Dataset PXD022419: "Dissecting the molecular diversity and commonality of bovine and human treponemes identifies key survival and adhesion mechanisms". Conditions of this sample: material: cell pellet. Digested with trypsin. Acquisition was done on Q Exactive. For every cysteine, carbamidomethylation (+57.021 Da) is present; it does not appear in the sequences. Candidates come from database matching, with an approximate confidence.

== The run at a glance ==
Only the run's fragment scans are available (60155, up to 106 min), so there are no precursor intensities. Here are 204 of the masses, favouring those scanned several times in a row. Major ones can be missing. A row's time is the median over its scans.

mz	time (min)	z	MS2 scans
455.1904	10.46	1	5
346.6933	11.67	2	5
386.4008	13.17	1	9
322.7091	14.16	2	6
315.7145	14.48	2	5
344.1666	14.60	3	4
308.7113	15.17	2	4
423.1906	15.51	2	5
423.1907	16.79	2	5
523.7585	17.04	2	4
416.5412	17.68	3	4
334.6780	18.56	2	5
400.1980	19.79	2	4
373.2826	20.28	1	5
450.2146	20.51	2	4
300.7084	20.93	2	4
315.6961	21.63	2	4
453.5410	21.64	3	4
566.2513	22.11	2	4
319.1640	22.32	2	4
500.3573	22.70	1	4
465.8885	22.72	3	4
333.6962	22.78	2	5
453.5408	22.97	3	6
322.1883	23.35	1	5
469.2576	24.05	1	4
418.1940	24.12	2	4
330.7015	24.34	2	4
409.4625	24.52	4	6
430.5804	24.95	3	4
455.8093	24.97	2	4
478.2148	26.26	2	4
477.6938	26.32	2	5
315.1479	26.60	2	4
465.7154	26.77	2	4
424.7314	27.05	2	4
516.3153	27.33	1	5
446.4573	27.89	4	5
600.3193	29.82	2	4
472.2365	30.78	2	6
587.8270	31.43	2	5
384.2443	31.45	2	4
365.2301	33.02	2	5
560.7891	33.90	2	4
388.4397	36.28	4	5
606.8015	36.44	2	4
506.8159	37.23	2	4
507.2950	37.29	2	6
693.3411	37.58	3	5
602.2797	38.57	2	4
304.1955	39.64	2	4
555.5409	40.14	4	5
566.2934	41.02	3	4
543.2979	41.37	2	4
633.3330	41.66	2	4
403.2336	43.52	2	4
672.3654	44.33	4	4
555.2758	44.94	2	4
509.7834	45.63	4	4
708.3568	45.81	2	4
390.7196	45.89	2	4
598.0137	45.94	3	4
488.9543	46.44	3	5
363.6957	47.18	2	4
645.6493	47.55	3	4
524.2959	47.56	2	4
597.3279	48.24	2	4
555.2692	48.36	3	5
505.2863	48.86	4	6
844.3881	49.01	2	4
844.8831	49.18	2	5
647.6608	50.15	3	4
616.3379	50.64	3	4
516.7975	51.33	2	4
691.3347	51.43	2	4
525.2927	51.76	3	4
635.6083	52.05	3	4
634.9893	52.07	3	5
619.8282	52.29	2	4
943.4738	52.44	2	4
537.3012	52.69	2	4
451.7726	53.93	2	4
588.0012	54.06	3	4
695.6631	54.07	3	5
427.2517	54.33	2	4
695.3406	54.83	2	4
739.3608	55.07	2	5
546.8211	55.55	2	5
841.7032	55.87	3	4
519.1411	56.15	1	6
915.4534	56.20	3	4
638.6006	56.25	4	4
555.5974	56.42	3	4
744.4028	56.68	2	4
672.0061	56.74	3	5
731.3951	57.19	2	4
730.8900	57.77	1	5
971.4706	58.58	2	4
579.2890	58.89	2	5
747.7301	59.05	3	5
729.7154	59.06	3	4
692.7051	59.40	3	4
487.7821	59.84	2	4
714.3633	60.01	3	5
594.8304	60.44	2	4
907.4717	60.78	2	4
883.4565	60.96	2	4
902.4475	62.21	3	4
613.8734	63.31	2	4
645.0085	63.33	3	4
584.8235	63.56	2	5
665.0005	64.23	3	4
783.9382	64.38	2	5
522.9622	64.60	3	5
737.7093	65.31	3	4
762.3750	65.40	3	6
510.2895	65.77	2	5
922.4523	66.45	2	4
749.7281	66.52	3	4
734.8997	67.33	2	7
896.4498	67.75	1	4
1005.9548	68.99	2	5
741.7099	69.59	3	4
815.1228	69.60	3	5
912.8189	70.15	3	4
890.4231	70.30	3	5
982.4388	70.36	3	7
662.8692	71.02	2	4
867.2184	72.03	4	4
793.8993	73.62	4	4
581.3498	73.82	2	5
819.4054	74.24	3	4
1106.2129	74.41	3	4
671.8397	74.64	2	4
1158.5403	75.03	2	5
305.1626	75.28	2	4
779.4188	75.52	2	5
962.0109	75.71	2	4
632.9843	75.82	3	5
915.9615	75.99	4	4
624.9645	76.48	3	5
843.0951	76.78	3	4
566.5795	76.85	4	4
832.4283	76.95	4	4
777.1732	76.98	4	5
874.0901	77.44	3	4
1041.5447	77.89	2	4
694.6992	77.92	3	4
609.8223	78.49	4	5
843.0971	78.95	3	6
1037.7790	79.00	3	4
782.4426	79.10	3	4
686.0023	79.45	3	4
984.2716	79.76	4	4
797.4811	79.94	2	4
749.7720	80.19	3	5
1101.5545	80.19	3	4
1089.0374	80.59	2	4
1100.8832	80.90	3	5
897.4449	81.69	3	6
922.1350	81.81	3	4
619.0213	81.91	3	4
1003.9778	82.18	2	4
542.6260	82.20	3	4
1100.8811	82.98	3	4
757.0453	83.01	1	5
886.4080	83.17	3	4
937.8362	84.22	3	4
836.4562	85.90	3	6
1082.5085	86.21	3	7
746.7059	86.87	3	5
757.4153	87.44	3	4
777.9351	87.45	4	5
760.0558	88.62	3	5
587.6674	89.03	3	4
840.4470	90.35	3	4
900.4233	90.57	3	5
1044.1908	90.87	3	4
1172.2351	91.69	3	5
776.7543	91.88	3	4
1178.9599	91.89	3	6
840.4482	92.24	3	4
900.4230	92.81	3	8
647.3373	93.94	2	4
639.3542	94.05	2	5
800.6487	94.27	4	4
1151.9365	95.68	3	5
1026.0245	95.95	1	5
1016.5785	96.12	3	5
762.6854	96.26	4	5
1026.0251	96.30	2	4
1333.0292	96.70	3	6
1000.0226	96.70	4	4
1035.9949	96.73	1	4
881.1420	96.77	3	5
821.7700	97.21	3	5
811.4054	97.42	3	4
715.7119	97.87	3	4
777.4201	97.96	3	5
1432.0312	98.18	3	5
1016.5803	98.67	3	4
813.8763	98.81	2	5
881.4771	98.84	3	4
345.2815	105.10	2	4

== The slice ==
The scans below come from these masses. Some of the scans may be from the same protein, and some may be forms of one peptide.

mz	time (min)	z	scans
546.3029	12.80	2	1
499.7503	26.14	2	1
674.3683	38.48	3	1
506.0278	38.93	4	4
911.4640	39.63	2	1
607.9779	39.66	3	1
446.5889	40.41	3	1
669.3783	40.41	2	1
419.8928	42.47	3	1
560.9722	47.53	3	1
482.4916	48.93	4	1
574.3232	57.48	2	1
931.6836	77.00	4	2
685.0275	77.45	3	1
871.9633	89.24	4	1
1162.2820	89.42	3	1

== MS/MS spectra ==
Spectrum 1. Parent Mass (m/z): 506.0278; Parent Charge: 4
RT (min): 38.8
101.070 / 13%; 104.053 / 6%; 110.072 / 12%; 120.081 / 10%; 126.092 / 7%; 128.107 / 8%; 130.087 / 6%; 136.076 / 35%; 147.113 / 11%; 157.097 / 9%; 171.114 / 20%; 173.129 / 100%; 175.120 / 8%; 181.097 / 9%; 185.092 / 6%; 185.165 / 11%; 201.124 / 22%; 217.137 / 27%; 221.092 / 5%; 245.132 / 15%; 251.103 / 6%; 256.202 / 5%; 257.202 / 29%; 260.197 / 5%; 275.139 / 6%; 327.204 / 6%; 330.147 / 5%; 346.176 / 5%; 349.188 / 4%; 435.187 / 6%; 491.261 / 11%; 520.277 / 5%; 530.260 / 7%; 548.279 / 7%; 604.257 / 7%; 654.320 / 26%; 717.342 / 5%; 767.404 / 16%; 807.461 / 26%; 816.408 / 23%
Fragment matches: immonium Q = 101.070, immonium H = 110.072, y1-NH3 = 130.087, immonium Y = 136.076, y1 = 147.113, int PS-CO = 157.097, a2 = 173.129, int PS = 185.092, b2 = 201.124, int SY = 251.103, y2 = 260.197, int PSYS = 435.187, b10-H2O^2+ = 548.279, y7 = 807.461, b15-NH3^2+ = 816.408
Best hit: TVVLSHQHNPTPSYSLIK
Confidence: 60%
Lower-ranked matches: anything else 40%
From: S-adenosylmethionine synthase (metK, A0A0B7GQP7, Treponema phagedenis), if the peptide is right

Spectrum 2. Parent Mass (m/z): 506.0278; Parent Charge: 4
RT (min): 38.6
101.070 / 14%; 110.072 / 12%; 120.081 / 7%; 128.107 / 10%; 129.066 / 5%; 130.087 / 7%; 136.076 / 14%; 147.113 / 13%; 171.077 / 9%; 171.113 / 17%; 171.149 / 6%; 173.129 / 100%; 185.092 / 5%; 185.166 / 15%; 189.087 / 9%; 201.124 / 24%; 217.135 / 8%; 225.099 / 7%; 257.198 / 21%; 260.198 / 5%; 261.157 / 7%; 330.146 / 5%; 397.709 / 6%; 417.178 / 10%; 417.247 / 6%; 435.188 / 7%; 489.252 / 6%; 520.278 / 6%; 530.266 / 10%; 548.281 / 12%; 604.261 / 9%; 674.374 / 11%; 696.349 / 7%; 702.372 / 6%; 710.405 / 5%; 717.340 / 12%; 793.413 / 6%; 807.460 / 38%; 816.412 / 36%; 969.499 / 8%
Fragment matches: immonium Q = 101.070, immonium H = 110.072, y1-NH3 = 130.087, immonium Y = 136.076, y1 = 147.113, a2 = 173.129, int PS = 185.092, b2 = 201.124, int SH = 225.099, y2 = 260.198, int PSYS = 435.188, y6 = 710.405, y7 = 807.460
Best hit: TVVLSHQHNPTPSYSLIK
Confidence: 90%
From: S-adenosylmethionine synthase (metK, A0A0B7GQP7, Treponema phagedenis)

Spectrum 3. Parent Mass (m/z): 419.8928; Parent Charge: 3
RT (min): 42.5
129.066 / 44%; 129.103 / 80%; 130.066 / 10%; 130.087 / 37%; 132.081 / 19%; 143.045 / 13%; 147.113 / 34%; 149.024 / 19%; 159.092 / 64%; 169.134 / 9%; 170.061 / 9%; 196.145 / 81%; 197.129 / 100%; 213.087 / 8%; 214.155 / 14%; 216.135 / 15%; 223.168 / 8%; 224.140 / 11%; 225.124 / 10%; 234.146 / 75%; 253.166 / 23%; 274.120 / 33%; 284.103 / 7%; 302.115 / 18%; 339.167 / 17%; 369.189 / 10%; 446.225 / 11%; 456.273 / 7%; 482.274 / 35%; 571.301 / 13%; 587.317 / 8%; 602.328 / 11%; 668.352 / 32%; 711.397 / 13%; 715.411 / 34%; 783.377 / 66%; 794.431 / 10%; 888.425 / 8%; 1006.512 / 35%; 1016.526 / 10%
Fragment matches: y1-H2O = 129.103, y1-NH3 = 130.087, y1 = 147.113, immonium W = 159.092, a2 = 214.155, y2-H2O = 216.135, b2-H2O = 224.140, b2-NH3 = 225.124, y2 = 234.146, b3-H2O = 339.167, int RPD = 369.189, y4 = 446.225, int WLR = 456.273, int LRPD = 482.274, int DWLR = 571.301, y5 = 602.328, y6 = 715.411, b6-H2O = 794.431, b8-H2O = 1006.512, y8 = 1016.526
Best hit: QIDWLRPDSK
Confidence: 99%
From: S-adenosylmethionine synthase (metK, A0A0B7GQP7, Treponema phagedenis)

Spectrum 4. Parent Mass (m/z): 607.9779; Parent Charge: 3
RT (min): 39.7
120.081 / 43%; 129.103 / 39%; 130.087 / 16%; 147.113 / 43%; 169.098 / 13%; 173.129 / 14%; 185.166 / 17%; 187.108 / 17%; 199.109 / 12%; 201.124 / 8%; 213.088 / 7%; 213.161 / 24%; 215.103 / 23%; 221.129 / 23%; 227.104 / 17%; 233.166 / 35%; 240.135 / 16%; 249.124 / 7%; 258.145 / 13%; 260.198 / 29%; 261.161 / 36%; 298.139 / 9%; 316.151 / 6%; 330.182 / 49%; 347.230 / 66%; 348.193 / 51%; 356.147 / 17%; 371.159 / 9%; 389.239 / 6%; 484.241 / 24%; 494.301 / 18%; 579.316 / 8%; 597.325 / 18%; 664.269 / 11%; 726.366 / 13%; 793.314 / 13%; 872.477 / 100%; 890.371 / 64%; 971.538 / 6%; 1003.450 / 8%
Fragment matches: immonium F = 120.081, y1-H2O = 129.103, y1-NH3 = 130.087, y1 = 147.113, a2 = 187.108, b2 = 215.103, y2-H2O = 258.145, b3-H2O = 298.139, b3 = 316.151, int PEE = 356.147, y3 = 389.239, int PEEK = 484.241, int PEEKI = 597.325, int PEEKIE = 726.366, y7 = 872.477, y8 = 971.538
Best hit: VDTFGTETVPEEKIEK
Confidence: 90%
From: S-adenosylmethionine synthase (metK, A0A0B7GQP7, Treponema phagedenis)

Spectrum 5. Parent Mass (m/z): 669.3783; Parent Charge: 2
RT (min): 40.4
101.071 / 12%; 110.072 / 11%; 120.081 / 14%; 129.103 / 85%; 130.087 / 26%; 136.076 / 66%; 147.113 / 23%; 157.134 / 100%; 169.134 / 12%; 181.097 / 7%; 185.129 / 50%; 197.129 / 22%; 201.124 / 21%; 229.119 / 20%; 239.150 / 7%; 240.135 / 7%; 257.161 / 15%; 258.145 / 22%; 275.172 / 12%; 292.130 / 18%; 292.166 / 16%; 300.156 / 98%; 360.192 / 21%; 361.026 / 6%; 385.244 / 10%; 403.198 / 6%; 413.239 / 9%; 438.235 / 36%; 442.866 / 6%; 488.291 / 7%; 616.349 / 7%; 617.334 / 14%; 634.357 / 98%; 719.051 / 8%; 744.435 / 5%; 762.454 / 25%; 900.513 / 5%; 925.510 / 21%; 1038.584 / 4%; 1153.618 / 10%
Fragment matches: immonium Q = 101.071, y1-H2O = 129.103, y1-NH3 = 130.087, immonium Y = 136.076, y1 = 147.113, a2 = 157.134, int PV-CO = 169.134, b2 = 185.129, int PV = 197.129, int LD-CO = 201.124, int LD = 229.119, y2-H2O = 257.161, y2-NH3 = 258.145, y2 = 275.172, int YQ = 292.130, int YK = 292.166, b3 = 300.156, int PVY = 360.192, a4 = 385.244, b4 = 413.239, y3 = 438.235, int YKPV = 488.291, y5-NH3 = 617.334, y5 = 634.357, y6 = 762.454, b8 = 900.513, y7 = 925.510, y8 = 1038.584, y9 = 1153.618
Best hit: ALDLYKPVYQK
Confidence: 99%
From: S-adenosylmethionine synthase (metK, A0A0B7GQP7, Treponema phagedenis)

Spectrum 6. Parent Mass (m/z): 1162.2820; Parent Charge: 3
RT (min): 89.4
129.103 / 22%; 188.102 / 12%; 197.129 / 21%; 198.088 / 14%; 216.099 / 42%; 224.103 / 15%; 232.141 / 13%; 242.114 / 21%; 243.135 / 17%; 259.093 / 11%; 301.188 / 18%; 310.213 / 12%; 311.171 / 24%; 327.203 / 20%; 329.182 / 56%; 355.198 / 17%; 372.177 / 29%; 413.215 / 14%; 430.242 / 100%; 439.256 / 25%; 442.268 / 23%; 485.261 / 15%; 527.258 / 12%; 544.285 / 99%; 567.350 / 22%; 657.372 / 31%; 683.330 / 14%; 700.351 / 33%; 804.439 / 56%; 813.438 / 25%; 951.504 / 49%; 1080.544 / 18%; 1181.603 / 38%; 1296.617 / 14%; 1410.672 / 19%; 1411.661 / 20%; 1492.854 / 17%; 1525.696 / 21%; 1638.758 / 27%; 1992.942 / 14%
Fragment matches: a2 = 188.102, int PV = 197.129, b2-H2O = 198.088, b2 = 216.099, int PSG-H2O = 224.103, y2 = 232.141, int PSG = 242.114, int IE = 243.135, int EE = 259.093, a3 = 301.188, int PVL = 310.213, b3-H2O = 311.171, b3 = 329.182, int PSGL = 355.198, int IEE = 372.177, y4-NH3 = 413.215, y4 = 430.242, int PVLE = 439.256, b4 = 442.268, int LIEE = 485.261, y5-NH3 = 527.258, y5 = 544.285, y6 = 657.372, b6-NH3 = 683.330, b6 = 700.351, y7 = 804.439, b7 = 813.438, y8 = 951.504, y9 = 1080.544, y10 = 1181.603, y11 = 1296.617, y12 = 1410.672, b13 = 1492.854, y13 = 1525.696, y14 = 1638.758, y18 = 1992.942
Best hit: NTLIEEIIKPVLEPSGLLDNDTEFFINPTGR
Confidence: 99%
From: S-adenosylmethionine synthase (metK, A0A0B7GQP7, Treponema phagedenis)

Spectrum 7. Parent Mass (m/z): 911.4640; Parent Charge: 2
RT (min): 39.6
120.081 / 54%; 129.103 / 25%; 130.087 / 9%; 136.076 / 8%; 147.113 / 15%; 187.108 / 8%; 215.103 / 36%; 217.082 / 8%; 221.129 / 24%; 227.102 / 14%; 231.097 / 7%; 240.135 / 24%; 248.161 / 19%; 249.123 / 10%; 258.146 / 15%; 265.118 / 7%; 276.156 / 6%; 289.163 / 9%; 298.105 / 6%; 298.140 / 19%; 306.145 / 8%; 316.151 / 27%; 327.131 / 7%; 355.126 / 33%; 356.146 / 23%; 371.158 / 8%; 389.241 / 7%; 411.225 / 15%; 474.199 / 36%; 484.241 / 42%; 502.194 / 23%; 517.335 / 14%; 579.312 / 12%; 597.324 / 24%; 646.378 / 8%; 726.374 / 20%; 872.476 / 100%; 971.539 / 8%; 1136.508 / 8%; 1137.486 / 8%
The same neutral mass as scan 4, in a different charge state and at about the same time. The peaks in common include that scan's b2, b3, y1, y3, y7 and y8.
Fragment matches: immonium F = 120.081, y1-H2O = 129.103, y1-NH3 = 130.087, y1 = 147.113, a2 = 187.108, b2 = 215.103, int DT = 217.082, int TF-CO = 221.129, int PE = 227.102, int TE = 231.097, int TF = 249.123, y2-H2O = 258.146, y2 = 276.156, b3-H2O = 298.140, int TFG = 306.145, b3 = 316.151, int PEE = 356.146, y3 = 389.241, int PEEK = 484.241, y4 = 517.335, int PEEKI = 597.324, y5 = 646.378, y7 = 872.476, y8 = 971.539
Best hit: VDTFGTETVPEEKIEK
Confidence: 99%
From: S-adenosylmethionine synthase (metK, A0A0B7GQP7, Treponema phagedenis)

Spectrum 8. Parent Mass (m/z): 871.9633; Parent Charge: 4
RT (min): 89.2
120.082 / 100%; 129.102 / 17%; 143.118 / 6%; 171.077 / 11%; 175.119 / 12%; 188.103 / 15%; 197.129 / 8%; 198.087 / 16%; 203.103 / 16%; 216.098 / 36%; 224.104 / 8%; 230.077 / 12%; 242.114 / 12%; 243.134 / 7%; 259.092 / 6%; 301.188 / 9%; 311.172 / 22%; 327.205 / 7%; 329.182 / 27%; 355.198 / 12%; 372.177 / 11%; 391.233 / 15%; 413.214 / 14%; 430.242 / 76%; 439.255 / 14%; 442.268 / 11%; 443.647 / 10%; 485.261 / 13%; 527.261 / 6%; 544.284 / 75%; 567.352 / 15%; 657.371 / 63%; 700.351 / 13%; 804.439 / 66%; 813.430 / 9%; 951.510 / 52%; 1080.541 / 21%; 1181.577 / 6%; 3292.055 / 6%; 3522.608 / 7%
Same neutral mass as scan 6, at another charge and at about the same time. Recurring here: scan 6's b6, b7, y4, y5, y6, y7, y8 and y9.
Fragment matches: immonium F = 120.082, y1 = 175.119, a2 = 188.103, int PV = 197.129, b2-H2O = 198.087, b2 = 216.098, int PSG-H2O = 224.104, int DN = 230.077, int PSG = 242.114, int IE = 243.134, int EE = 259.092, a3 = 301.188, b3-H2O = 311.172, b3 = 329.182, int PSGL = 355.198, int IEE = 372.177, y4-NH3 = 413.214, y4 = 430.242, int PVLE = 439.255, b4 = 442.268, int LIEE = 485.261, y5-NH3 = 527.261, y5 = 544.284, y6 = 657.371, b6 = 700.351, y7 = 804.439, b7 = 813.430, y8 = 951.510, y9 = 1080.541
Best hit: NTLIEEIIKPVLEPSGLLDNDTEFFINPTGR
Confidence: 90%
From: S-adenosylmethionine synthase (metK, A0A0B7GQP7, Treponema phagedenis)

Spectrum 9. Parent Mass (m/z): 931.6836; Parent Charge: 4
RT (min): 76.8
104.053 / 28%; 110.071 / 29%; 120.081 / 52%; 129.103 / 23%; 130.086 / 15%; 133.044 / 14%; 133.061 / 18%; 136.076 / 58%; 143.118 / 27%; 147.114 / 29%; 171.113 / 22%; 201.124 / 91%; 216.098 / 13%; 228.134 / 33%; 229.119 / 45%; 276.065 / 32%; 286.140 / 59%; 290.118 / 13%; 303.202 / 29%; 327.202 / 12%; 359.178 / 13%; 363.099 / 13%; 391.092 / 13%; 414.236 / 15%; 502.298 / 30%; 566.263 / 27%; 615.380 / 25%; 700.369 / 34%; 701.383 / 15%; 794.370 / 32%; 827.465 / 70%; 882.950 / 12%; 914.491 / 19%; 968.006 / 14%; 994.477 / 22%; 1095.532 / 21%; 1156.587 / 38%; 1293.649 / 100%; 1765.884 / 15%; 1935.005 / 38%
Fragment matches: immonium M = 104.053, immonium H = 110.071, immonium F = 120.081, y1-H2O = 129.103, y1-NH3 = 130.086, immonium C(cam) = 133.044, immonium Y = 136.076, int IG-CO = 143.118, y1 = 147.114, int IG = 171.113, a2 = 201.124, int TN = 216.098, int IN = 228.134, b2 = 229.119, int DC = 276.065, b3 = 286.140, int SMA = 290.118, y3 = 303.202, int VIN = 327.202, int DCD = 391.092, y8^2+ = 414.236, y5 = 502.298, y6 = 615.380, y8 = 827.465, y16^2+ = 882.950, y9 = 914.491, y18^2+ = 968.006, y11 = 1156.587, y12 = 1293.649, y18 = 1935.005
Best hit: DIGYTNAEFGLDCDSMAVINMIHNQSPDIAQGVK
Confidence: 90%
From: S-adenosylmethionine synthase (metK, A0A0B7GQP7, Treponema phagedenis)
Further peaks fit a co-eluting peptide: LTSIEWGAFYDCSGLTSIDLSACTK, charge 3, m/z 932.44; its peaks: y5 = 566.263, y7 = 794.370, y9 = 994.477, y10 = 1095.532

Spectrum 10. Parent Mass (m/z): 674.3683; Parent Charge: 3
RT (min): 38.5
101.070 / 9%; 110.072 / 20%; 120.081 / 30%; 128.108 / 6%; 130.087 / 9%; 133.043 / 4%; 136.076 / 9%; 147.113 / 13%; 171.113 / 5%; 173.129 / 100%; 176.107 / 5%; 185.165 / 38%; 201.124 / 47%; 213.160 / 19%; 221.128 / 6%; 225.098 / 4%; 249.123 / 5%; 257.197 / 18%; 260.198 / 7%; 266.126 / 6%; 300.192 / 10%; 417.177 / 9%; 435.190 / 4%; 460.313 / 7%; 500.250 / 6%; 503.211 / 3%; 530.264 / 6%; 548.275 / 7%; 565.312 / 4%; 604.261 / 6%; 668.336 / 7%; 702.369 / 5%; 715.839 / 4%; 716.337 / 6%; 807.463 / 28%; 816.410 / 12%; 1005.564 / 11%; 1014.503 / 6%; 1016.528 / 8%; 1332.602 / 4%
The same neutral mass as scan 2, at another charge and at about the same time. Shared peaks include that scan's b2, y1, y2 and y7.
Fragment matches: immonium Q = 101.070, immonium H = 110.072, y1-NH3 = 130.087, immonium Y = 136.076, y1 = 147.113, a2 = 173.129, int VL-CO = 185.165, b2 = 201.124, int VL = 213.160, int SH = 225.098, y2 = 260.198, int HQ = 266.126, b3 = 300.192, int PSYS = 435.190, y4 = 460.313, b9-NH3^2+ = 500.250, int PSYSL = 548.275, y7 = 807.463, y9 = 1005.564, b9 = 1016.528
Best hit: TVVLSHQHNPTPSYSLIK
Confidence: 90%
From: S-adenosylmethionine synthase (metK, A0A0B7GQP7, Treponema phagedenis)

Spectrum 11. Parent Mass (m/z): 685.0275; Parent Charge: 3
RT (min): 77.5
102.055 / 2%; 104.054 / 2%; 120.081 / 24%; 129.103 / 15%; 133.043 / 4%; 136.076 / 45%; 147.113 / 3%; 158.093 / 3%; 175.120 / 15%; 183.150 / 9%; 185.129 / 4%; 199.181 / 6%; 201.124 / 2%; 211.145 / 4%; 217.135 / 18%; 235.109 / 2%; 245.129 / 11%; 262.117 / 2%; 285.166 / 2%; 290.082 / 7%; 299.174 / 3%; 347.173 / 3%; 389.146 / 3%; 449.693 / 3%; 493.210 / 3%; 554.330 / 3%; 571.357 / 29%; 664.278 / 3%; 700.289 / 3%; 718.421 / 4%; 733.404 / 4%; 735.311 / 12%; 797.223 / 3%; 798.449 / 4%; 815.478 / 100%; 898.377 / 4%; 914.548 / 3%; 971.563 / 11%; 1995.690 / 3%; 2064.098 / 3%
Fragment matches: immonium E = 102.055, immonium F = 120.081, a1 = 133.043, immonium Y = 136.076, y1-NH3 = 158.093, y1 = 175.120, int PI-CO = 183.150, int AI = 185.129, int IS = 201.124, int PI = 211.145, int PF-CO = 217.135, int AY = 235.109, int PF = 245.129, b2 = 290.082, int QFA = 347.173, b3 = 389.146, y5-NH3 = 554.330, y5 = 571.357, b5 = 664.278, y6 = 718.421, b6 = 735.311, y7-NH3 = 798.449, y7 = 815.478, b7 = 898.377, y8 = 914.548, y9 = 971.563
Best hit: CEVQFAYAIGVPFPISVR
Confidence: 99%
From: S-adenosylmethionine synthase (metK, A0A0B7GQP7, Treponema phagedenis)

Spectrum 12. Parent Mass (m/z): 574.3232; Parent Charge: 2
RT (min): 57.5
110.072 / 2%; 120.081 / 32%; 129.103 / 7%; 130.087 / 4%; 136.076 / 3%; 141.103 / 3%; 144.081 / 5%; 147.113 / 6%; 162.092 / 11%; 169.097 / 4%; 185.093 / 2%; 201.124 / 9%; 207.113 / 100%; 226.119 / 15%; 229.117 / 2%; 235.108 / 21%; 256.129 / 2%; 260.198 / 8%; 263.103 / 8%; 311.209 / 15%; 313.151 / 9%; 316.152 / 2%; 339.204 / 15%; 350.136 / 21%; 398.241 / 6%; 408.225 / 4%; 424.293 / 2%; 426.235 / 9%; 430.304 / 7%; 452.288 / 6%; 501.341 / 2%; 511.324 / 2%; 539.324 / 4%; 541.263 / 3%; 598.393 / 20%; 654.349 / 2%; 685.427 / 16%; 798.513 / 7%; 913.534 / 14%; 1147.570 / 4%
Fragment matches: immonium F = 120.081, y1-H2O = 129.103, y1-NH3 = 130.087, int PA-CO = 141.103, y1 = 147.113, int PA = 169.097, int SP = 185.093, int LS = 201.124, a2 = 207.113, int PAG = 226.119, int DL = 229.117, b2 = 235.108, int SPA = 256.129, y2 = 260.198, int FD = 263.103, int SPAG = 313.151, int DLS = 316.152, int PAGI = 339.204, b3 = 350.136, y4 = 430.304, int PAGII = 452.288, y5 = 501.341, y6 = 598.393, y7 = 685.427, y8 = 798.513, y9 = 913.534
Best hit: SFDLSPAGIIK
Confidence: 99%
From: S-adenosylmethionine synthase (metK, A0A0B7GQP7, Treponema phagedenis)

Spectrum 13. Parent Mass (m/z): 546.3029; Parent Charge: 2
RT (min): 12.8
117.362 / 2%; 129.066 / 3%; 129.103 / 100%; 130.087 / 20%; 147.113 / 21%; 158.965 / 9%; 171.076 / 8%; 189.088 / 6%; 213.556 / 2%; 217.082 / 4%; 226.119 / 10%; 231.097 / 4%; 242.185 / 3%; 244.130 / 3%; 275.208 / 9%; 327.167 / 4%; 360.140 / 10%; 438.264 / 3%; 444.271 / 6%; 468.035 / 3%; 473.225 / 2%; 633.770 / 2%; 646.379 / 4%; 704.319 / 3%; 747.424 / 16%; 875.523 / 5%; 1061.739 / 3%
Fragment matches: y1-H2O = 129.103, y1-NH3 = 130.087, y1 = 147.113, a2 = 189.088, b2 = 217.082, y2 = 275.208, b3-H2O = 327.167, int TEE = 360.140, y7^2+ = 438.264, int TEEL = 473.225, y5 = 646.379, b6 = 704.319, y6 = 747.424, y7 = 875.523
Best hit: TDKTEELKK
Confidence: 99%
From: S-adenosylmethionine synthase (metK, A0A0B7GQP7, Treponema phagedenis)

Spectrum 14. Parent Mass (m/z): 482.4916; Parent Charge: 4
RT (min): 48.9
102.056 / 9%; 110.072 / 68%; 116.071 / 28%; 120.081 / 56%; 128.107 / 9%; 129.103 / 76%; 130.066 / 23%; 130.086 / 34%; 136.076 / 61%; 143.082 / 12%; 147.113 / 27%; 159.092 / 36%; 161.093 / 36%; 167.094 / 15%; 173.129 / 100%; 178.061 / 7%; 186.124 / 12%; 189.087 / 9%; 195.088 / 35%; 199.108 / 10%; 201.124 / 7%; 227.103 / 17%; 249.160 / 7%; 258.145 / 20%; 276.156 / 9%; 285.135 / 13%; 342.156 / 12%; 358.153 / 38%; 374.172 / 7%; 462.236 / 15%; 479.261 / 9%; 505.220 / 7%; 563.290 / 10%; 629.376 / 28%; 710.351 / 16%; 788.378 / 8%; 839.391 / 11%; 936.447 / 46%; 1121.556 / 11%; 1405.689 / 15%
Fragment matches: immonium E = 102.056, immonium H = 110.072, immonium F = 120.081, y1-H2O = 129.103, y2-NH3^2+ = 130.066, y1-NH3 = 130.086, immonium Y = 136.076, y1 = 147.113, immonium W = 159.092, a2 = 161.093, int GH-CO = 167.094, int SI-CO = 173.129, int GK = 186.124, b2 = 189.087, int GH = 195.088, int PE-CO = 199.108, int SI = 201.124, int PE = 227.103, y2-H2O = 258.145, y2 = 276.156, int HF = 285.135, int GHF = 342.156, int YGH = 358.153, int PEF = 374.172, y3 = 462.236, int YGHF = 505.220, y5 = 710.351, b7-H2O = 788.378, y6 = 839.391, y7 = 936.447, y9 = 1121.556, y11 = 1405.689
Best hit: TSIYGHFGKPEFTWEK
Confidence: 99%
From: S-adenosylmethionine synthase (metK, A0A0B7GQP7, Treponema phagedenis)

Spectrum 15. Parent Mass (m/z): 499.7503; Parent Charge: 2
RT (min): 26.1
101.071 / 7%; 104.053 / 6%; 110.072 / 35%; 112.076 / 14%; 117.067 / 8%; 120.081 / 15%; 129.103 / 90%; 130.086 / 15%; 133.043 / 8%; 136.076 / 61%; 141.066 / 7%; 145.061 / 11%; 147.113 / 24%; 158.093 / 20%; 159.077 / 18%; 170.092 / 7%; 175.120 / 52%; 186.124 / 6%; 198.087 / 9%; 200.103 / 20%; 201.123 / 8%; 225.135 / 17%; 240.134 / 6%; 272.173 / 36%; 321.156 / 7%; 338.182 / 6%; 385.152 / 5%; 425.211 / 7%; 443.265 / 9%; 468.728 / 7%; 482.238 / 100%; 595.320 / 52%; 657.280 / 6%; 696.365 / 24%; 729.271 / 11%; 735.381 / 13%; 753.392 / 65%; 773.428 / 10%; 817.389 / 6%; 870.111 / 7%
Fragment matches: a2 = 117.067, immonium Y = 136.076, int GT-H2O = 141.066, b2 = 145.061, y1-NH3 = 158.093, int GT = 159.077, y1 = 175.120, y2-NH3 = 321.156, y2 = 338.182, y3 = 425.211, y4 = 482.238, y5 = 595.320, y6 = 696.365, y7-H2O = 735.381, y7 = 753.392
Best hit: SGTGTLGSYR
Confidence: 99%
From: Transporter (FUT82_00040, A0A0B7GZ38, Treponema phagedenis)

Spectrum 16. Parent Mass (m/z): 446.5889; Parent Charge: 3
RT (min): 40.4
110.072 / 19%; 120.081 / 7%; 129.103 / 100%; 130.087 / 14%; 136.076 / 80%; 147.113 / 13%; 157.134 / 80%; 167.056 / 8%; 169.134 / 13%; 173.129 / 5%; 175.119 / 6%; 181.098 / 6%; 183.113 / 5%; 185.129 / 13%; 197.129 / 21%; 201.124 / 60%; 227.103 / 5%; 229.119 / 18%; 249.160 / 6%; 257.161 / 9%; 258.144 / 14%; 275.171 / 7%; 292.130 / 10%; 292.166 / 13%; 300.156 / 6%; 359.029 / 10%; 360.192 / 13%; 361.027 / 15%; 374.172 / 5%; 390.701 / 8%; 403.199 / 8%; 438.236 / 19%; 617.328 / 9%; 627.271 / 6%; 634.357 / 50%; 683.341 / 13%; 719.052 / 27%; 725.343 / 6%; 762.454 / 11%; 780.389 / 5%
The same neutral mass as scan 5, at another charge and at about the same time. Shared peaks include that scan's b2, b3, y1, y2, y3, y5 and y6.
Fragment matches: y1-H2O = 129.103, y1-NH3 = 130.087, immonium Y = 136.076, y1 = 147.113, a2 = 157.134, int PV-CO = 169.134, b2 = 185.129, int PV = 197.129, int LD-CO = 201.124, int LD = 229.119, y2-H2O = 257.161, y2-NH3 = 258.144, y2 = 275.171, int YQ = 292.130, int YK = 292.166, b3 = 300.156, int PVY = 360.192, y3 = 438.236, y5-NH3 = 617.328, y5 = 634.357, y6 = 762.454
Best hit: ALDLYKPVYQK
Confidence: 99%
From: S-adenosylmethionine synthase (metK, A0A0B7GQP7, Treponema phagedenis)

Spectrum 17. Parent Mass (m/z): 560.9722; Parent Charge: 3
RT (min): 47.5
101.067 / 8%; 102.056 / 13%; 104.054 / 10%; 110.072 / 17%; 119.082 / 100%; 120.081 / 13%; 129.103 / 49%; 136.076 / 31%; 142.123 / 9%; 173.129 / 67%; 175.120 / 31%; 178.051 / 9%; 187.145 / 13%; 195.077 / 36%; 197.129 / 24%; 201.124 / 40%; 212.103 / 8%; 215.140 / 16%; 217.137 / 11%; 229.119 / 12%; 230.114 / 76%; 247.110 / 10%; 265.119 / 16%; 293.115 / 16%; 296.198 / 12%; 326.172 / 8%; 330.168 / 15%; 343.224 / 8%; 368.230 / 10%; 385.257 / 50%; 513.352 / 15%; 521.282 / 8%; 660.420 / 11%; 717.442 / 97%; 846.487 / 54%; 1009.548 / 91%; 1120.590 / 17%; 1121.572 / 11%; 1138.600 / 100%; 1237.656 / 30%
Fragment matches: immonium E = 102.056, immonium F = 120.081, immonium Y = 136.076, int TV-CO = 173.129, y1 = 175.120, int IT-CO = 187.145, int IT-H2O = 197.129, int TV = 201.124, b2-H2O = 212.103, int IT = 215.140, int VE = 229.119, b2 = 230.114, int EY-CO = 265.119, int EY = 293.115, b3-NH3 = 326.172, int TVE = 330.168, y3-NH3 = 368.230, y3 = 385.257, y4 = 513.352, y5 = 660.420, y6 = 717.442, y7 = 846.487, y8 = 1009.548, y9-H2O = 1120.590, y9-NH3 = 1121.572, y9 = 1138.600, y10 = 1237.656
Best hit: TQITVEYEGFKPIR
Confidence: 99%
From: S-adenosylmethionine synthase (metK, A0A0B7GQP7, Treponema phagedenis)

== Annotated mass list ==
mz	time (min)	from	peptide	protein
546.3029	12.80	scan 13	TDKTEELKK	metK
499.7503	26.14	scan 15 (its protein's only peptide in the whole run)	SGTGTLGSYR	Transporter (A0A0B7GZ38) (rests on one peptide)
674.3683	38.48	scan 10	TVVLSHQHNPTPSYSLIK	metK
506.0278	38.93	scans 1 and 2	TVVLSHQHNPTPSYSLIK	metK
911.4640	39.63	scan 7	VDTFGTETVPEEKIEK	metK
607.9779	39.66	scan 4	VDTFGTETVPEEKIEK	metK
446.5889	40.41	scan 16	ALDLYKPVYQK	metK
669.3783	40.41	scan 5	ALDLYKPVYQK	metK
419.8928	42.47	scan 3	QIDWLRPDSK	metK
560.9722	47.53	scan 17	TQITVEYEGFKPIR	metK
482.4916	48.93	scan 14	TSIYGHFGKPEFTWEK	metK
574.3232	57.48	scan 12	SFDLSPAGIIK	metK
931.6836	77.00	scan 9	DIGYTNAEFGLDCDSMAVINMIHNQSPDIAQGVK	metK
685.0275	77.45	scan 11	CEVQFAYAIGVPFPISVR	metK
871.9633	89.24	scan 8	NTLIEEIIKPVLEPSGLLDNDTEFFINPTGR	metK
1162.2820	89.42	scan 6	NTLIEEIIKPVLEPSGLLDNDTEFFINPTGR	metK

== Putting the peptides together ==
- Scans 2, 3, 4, 5, 6, 7, 8, 9, 10, 11, 12, 13, 14, 16 and 17: 11 peptides of S-adenosylmethionine synthase (metK, A0A0B7GQP7, Treponema phagedenis). These scans cover residues 77-110, 163-186, 189-237, 302-335 and 340-386 of its 389 residues. Scan 1 may belong here too.